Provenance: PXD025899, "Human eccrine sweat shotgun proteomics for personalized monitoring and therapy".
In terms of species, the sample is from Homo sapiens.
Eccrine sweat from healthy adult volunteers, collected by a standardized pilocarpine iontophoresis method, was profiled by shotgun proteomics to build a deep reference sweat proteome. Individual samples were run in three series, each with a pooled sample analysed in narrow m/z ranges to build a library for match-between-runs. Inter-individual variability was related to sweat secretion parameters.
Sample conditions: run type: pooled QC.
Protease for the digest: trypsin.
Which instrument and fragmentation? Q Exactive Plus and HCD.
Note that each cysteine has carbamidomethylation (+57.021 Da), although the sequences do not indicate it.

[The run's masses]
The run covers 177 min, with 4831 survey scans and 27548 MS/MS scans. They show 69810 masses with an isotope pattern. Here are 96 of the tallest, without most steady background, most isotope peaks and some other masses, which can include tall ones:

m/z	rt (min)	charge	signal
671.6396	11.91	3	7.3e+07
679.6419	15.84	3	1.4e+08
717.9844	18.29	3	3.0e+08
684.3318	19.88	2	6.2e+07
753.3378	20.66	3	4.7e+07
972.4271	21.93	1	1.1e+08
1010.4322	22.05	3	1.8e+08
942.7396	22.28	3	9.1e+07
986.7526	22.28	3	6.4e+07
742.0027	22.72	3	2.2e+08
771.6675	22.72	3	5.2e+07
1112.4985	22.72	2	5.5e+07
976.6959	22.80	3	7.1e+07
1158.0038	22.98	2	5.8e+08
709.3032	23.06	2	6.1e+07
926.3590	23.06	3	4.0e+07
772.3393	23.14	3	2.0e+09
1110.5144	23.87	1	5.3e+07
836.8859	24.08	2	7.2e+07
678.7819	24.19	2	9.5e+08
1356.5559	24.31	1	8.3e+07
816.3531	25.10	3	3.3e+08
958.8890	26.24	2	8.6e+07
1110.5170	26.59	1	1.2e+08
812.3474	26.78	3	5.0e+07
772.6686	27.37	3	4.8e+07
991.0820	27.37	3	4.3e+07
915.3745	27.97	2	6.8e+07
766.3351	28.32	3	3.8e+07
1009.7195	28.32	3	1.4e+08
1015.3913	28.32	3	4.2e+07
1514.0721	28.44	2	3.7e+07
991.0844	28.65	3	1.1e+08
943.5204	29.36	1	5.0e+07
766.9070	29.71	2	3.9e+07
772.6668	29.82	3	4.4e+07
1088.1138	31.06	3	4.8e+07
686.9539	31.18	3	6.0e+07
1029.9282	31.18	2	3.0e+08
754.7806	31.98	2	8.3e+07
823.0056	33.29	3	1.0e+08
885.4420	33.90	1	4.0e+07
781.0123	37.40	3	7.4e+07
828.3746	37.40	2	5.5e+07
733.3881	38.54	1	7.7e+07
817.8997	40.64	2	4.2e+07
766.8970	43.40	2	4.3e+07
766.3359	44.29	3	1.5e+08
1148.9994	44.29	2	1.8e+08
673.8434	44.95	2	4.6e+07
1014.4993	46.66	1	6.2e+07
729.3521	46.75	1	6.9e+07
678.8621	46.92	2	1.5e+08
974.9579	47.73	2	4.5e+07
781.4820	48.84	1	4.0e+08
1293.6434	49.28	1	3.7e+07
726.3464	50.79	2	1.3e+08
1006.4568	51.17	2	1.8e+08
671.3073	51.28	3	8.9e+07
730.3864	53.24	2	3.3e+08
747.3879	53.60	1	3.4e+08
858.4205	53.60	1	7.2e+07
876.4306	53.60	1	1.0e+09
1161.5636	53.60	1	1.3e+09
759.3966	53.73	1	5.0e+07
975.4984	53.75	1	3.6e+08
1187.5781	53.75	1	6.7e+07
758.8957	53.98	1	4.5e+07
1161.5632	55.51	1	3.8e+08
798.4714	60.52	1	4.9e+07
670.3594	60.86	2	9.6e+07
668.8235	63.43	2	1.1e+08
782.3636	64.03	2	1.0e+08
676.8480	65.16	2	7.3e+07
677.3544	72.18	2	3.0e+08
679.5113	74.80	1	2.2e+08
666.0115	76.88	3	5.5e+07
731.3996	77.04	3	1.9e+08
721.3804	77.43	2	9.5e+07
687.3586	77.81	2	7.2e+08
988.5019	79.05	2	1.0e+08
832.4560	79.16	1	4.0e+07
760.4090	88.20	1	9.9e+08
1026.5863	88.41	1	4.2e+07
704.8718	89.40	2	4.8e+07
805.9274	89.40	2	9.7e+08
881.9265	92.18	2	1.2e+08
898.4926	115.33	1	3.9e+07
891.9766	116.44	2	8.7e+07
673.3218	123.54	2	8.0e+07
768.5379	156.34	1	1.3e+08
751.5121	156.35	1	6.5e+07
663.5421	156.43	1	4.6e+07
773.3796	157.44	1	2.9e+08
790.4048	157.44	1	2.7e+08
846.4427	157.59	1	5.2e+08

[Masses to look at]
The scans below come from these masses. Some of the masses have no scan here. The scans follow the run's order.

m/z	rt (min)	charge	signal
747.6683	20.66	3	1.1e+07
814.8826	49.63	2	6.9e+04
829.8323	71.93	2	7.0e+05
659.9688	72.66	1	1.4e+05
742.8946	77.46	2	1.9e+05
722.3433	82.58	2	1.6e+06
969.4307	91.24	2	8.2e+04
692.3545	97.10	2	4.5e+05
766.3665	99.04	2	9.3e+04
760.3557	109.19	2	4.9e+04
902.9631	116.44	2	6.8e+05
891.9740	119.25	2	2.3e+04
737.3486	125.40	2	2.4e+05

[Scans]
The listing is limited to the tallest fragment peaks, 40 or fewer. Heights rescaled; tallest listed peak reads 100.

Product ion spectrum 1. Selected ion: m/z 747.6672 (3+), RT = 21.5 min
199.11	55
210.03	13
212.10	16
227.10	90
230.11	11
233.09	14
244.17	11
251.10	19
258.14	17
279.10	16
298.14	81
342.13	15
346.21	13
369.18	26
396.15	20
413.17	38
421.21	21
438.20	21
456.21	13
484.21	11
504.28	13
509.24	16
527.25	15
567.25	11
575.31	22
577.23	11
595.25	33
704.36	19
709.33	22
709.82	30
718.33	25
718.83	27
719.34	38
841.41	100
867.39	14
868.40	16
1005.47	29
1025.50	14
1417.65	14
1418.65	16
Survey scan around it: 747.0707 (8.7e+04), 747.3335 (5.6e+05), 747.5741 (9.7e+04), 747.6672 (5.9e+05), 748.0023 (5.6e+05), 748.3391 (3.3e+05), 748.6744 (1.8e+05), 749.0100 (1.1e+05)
Fragment assignments: 868.40 (y7 M+1), 867.39 (y7), 484.21 (b5-H2O)
Proposed peptides:
* ESSPTSPVAETEGTIM(+15.99)EESSR as its M+1 isotope (25%)
* WIM(+15.99)EKTAEHFQ(+0.98)EAMEESK (25%)

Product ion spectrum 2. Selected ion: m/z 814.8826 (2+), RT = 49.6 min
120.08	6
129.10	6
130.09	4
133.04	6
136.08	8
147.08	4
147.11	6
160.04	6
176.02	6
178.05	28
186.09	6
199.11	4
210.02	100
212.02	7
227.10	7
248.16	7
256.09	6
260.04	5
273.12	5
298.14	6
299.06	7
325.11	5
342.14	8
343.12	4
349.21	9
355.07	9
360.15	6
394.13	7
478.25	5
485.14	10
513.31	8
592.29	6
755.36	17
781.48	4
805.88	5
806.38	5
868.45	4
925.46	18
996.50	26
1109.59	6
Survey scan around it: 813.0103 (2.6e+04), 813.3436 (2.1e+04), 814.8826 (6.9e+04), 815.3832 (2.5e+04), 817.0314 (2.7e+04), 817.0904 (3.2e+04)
Fragment assignments: 996.50 (y9), 925.46 (y8), 755.36 (y6), 349.21 (y3), 342.14 (b4-H2O), 136.08 (imm. Y), 248.16 (y2), 360.15 (b4), 133.04 (imm. C(cam)), 129.10 (y1-H2O), 256.09 (b3-NH3), 186.09 (b2), 592.29 (y5), 147.11 (y1), 1109.59 (y10), 806.38 (p-H2O^2+ M+1), 805.88 (p-H2O^2+), 478.25 (y4), 273.12 (b3), 868.45 (y7), 130.09 (y1-NH3), 343.12 (b4-NH3)
Proposed peptides:
* QGSSCIAGIYNETTK (99%)

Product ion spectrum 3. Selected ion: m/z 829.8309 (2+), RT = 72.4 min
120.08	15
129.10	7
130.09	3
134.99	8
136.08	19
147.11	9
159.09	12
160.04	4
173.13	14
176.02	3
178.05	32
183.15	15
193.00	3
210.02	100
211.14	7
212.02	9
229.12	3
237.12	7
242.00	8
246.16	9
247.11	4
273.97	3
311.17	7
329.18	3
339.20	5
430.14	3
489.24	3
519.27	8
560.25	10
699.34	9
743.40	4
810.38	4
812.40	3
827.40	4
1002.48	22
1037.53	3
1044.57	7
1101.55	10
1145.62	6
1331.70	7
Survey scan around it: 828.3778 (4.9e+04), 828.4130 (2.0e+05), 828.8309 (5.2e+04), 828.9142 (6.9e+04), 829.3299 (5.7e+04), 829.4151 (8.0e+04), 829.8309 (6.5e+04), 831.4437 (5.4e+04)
Fragment assignments: none made
Proposed peptides: unassigned

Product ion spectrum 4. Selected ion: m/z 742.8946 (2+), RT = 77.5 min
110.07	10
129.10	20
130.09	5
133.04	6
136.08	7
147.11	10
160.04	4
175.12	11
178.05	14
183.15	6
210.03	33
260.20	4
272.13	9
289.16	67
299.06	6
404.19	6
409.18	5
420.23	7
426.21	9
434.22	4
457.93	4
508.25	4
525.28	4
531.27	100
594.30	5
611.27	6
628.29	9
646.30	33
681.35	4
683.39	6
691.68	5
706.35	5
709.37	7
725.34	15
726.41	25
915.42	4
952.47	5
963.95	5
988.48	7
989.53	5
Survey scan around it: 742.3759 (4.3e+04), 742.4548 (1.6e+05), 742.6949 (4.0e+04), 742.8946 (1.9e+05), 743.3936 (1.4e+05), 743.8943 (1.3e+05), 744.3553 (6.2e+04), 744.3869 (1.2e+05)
Fragment assignments: 129.10 (a2), 147.11 (y1), 110.07 (imm. H), 420.23 (y3), 133.04 (imm. C(cam)), 952.47 (b9), 130.09 (y1-NH3), 706.35 (b7-H2O), 989.53 (y8), 260.20 (y2)
Proposed peptides:
* VGTTHDLLDICLK (90%)

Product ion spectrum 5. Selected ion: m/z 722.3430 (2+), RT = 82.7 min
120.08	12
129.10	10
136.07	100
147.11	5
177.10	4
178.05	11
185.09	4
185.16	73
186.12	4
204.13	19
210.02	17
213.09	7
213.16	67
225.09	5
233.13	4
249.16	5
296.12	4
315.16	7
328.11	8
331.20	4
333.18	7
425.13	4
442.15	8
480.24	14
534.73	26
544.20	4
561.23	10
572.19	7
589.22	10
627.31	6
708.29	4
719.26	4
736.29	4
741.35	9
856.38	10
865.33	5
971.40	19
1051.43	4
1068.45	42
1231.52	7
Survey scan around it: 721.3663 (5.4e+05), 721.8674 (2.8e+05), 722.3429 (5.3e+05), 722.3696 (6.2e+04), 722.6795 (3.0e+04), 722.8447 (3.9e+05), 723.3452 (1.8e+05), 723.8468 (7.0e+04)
Fragment assignments: none made
Proposed peptides: no peptide assigned

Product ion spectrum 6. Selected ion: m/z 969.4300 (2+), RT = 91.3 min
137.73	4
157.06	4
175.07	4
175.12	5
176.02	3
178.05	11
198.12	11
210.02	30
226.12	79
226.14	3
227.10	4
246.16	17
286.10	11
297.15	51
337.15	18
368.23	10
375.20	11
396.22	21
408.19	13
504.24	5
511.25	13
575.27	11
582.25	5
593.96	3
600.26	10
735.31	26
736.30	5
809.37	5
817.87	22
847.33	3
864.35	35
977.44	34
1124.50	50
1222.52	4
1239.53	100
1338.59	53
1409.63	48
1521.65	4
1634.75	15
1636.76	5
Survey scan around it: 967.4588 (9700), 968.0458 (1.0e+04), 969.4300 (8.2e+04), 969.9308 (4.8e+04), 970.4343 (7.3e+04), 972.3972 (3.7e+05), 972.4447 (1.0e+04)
Fragment assignments: 1239.53 (y10), 226.12 (internal PQ), 1338.59 (y11), 297.15 (internal PQA), 1124.50 (y9), 1409.63 (y12), 864.35 (y7), 977.44 (y8), 735.31 (y6), 817.87 (y14^2+), 396.22 (internal PQAV), 246.16 (y2), 1634.75 (y14), 511.25 (internal PQAVD), 286.10 (b3-H2O), 198.12 (internal PQ-CO), 575.27 (y5), 375.20 (y3), 600.26 (b6), 809.37 (y14-NH3^2+), 582.25 (b6-H2O), 175.12 (y1), 504.24 (y4), 157.06 (b2-H2O), 175.07 (b2), 227.10 (internal EP), 847.33 (y7-NH3)
Proposed peptides:
* SSEPQAVDFLECAEEAR (99%)

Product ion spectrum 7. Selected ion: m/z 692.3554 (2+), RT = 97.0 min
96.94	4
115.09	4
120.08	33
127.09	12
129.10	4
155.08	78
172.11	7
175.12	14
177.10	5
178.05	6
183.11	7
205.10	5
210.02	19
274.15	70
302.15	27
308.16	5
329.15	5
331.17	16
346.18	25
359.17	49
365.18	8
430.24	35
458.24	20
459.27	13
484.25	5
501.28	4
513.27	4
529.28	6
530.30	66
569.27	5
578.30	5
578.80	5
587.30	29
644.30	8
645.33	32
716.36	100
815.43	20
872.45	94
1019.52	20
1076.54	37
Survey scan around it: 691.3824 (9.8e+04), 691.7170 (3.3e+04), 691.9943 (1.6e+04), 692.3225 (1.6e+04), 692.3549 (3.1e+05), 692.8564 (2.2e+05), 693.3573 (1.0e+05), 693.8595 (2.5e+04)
Fragment assignments: 716.36 (y7), 872.45 (y9), 155.08 (internal PG), 530.30 (y5), 359.17 (internal PGFG), 1076.54 (y11), 120.08 (imm. F), 645.33 (y6), 587.30 (y12^2+), 302.15 (internal PGF), 346.18 (y3), 815.43 (y8), 458.24 (internal PGFGV), 1019.52 (y10), 175.12 (y1), 459.27 (y4), 127.09 (internal PG-CO), 365.18 (b4), 183.11 (a2), 529.28 (internal PGFGVA), 578.80 (y12-H2O^2+ M+1), 578.30 (y12-H2O^2+), 329.15 (y3-NH3), 177.10 (internal GF-CO), 308.16 (b3), 569.27 (b6), 205.10 (internal GF), 513.27 (y5-NH3)
Proposed peptides:
* (-17.03)-QVPGFGVADALGNR (99%)

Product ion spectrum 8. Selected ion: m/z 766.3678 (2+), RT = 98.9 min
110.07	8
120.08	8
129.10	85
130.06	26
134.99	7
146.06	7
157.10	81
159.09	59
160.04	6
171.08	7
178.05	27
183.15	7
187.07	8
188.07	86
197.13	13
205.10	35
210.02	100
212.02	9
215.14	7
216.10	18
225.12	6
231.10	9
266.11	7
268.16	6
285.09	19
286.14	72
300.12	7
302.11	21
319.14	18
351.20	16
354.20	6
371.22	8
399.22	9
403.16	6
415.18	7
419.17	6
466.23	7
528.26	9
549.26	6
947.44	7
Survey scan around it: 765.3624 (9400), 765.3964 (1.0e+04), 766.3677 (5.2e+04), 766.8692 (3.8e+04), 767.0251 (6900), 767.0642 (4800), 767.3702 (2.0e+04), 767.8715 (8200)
Fragment assignments: 129.10 (a2), 157.10 (b2), 286.14 (b3), 159.09 (imm. W), 205.10 (y1), 302.11 (y2-NH3), 319.14 (y2), 216.10 (internal TN), 231.10 (internal TE), 399.22 (b4), 528.26 (b5), 371.22 (a4), 187.07 (internal EG), 947.44 (y8), 419.17 (internal STET), 268.16 (internal GPL), 403.16 (y3-NH3)
Proposed peptides:
* GVEIEGPLSTETNW (99%)

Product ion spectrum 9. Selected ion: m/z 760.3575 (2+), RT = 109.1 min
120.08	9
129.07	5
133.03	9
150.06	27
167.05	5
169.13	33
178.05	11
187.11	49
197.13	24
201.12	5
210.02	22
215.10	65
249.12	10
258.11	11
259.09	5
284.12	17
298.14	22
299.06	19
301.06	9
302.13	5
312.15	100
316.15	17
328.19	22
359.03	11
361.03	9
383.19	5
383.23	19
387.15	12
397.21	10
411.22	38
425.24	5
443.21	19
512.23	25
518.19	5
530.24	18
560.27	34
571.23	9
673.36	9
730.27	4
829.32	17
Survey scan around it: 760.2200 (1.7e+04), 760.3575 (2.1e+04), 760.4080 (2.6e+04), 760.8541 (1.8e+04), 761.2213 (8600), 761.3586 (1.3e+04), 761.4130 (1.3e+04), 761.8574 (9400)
Fragment assignments: 560.27 (y5), 150.06 (y1), 829.32 (b8-H2O), 387.15 (b4), 258.11 (b3), 249.12 (y2), 673.36 (y6), 129.07 (b2), 518.19 (b5), 730.27 (b7-H2O)
Proposed peptides:
* GAEEMETVIPVDVM (99%)

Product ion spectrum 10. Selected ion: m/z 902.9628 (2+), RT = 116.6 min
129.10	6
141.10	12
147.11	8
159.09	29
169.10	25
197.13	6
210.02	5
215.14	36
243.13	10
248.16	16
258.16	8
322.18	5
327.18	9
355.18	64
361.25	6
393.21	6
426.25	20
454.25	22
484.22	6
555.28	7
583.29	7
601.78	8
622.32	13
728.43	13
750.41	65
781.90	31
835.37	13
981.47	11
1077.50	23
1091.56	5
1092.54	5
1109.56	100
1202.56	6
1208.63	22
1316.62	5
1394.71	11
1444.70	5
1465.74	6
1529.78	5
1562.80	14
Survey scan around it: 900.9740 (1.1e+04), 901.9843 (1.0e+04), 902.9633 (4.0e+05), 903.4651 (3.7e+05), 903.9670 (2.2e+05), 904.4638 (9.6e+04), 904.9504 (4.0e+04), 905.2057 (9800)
Fragment assignments: 1109.56 (y10), 355.18 (internal PAW), 215.14 (a2), 781.90 (y14^2+), 159.09 (imm. W), 169.10 (internal PA), 1077.50 (b9), 454.25 (internal PAWV), 1208.63 (y11), 248.16 (y2), 1562.80 (y14), 728.43 (y7), 141.10 (internal PA-CO), 1394.71 (y12), 243.13 (b2), 147.11 (y1), 555.28 (y10^2+), 129.10 (y1-H2O), 1465.74 (y13), 197.13 (internal VP), 361.25 (y3), 393.21 (b4-H2O), 1091.56 (y10-H2O), 322.18 (b3-H2O), 1092.54 (y10-NH3), 1316.62 (b12)
Proposed peptides:
* EIPAWVPFDPAAQITK plus a sodium ion in place of a proton (+21.982 Da), site not determined (90%)

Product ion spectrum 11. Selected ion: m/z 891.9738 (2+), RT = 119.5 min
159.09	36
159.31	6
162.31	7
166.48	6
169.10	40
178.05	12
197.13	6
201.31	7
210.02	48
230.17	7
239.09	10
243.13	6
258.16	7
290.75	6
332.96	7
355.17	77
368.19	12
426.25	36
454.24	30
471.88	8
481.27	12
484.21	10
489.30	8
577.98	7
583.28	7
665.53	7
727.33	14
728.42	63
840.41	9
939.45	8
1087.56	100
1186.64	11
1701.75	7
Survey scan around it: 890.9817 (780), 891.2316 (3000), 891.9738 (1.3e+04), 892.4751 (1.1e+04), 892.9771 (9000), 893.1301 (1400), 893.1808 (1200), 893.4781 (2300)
Relative to scan 10, the neutral mass is about 21.98 Da lighter. Shared peaks include that scan's b2 and y7. Moved by the same mass: scan 10's y10 to 1087.56, y11 to 1186.64.
Fragment assignments: 1087.56 (y10), 355.17 (internal PAW), 728.42 (y7), 159.09 (imm. W), 454.24 (internal PAWV), 481.27 (internal PAAQI), 368.19 (internal PAAQ), 1186.64 (y11), 489.30 (y4), 243.13 (b2)
Proposed peptides:
* EIPAWVPFDPAAQITK (90%)

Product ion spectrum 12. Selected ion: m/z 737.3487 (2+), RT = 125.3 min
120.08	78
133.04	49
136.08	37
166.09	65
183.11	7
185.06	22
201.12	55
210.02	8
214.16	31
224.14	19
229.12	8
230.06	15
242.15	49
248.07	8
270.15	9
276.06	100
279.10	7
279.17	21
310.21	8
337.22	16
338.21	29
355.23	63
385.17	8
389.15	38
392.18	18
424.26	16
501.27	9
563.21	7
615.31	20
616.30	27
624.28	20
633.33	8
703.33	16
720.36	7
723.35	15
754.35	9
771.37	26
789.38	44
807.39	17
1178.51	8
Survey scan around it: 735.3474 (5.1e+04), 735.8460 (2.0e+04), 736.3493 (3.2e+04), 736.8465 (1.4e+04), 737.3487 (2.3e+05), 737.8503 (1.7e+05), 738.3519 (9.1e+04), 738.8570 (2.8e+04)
Fragment assignments: 276.06 (internal CD), 120.08 (imm. F), 166.09 (y1), 355.23 (b3), 201.12 (internal SL), 133.04 (imm. C(cam)), 242.15 (b2), 789.38 (b7-H2O), 389.15 (internal LCD), 136.08 (imm. Y), 214.16 (a2), 338.21 (b3-NH3), 616.30 (b5-NH3), 279.17 (y2), 615.31 (b5-H2O), 224.14 (b2-H2O), 392.18 (internal IYD), 807.39 (b7), 703.33 (b6-NH3), 337.22 (b3-H2O), 501.27 (b4-NH3), 754.35 (y6), 229.12 (internal DL), 633.33 (b5), 1178.51 (b10-NH3), 248.07 (internal CD-CO), 183.11 (internal SL-H2O), 720.36 (b6), 279.10 (internal YD)
Proposed peptides:
* QLIYDSSLCDLF (99%)

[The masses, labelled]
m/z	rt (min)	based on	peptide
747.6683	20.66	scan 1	ESSPTSPVAETEGTIM(+15.99)EESSR as its M+1 isotope (only a guess)
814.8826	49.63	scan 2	QGSSCIAGIYNETTK
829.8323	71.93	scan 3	not assigned
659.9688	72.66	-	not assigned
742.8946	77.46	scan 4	VGTTHDLLDICLK
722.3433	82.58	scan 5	not assigned
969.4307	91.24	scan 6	SSEPQAVDFLECAEEAR
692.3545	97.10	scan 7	(-17.03)-QVPGFGVADALGNR
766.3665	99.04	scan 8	GVEIEGPLSTETNW
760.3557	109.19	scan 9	GAEEMETVIPVDVM
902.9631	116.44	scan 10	EIPAWVPFDPAAQITK with a sodium ion in place of a proton (+21.982 Da); the site is not settled
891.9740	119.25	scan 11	EIPAWVPFDPAAQITK
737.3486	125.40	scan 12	QLIYDSSLCDLF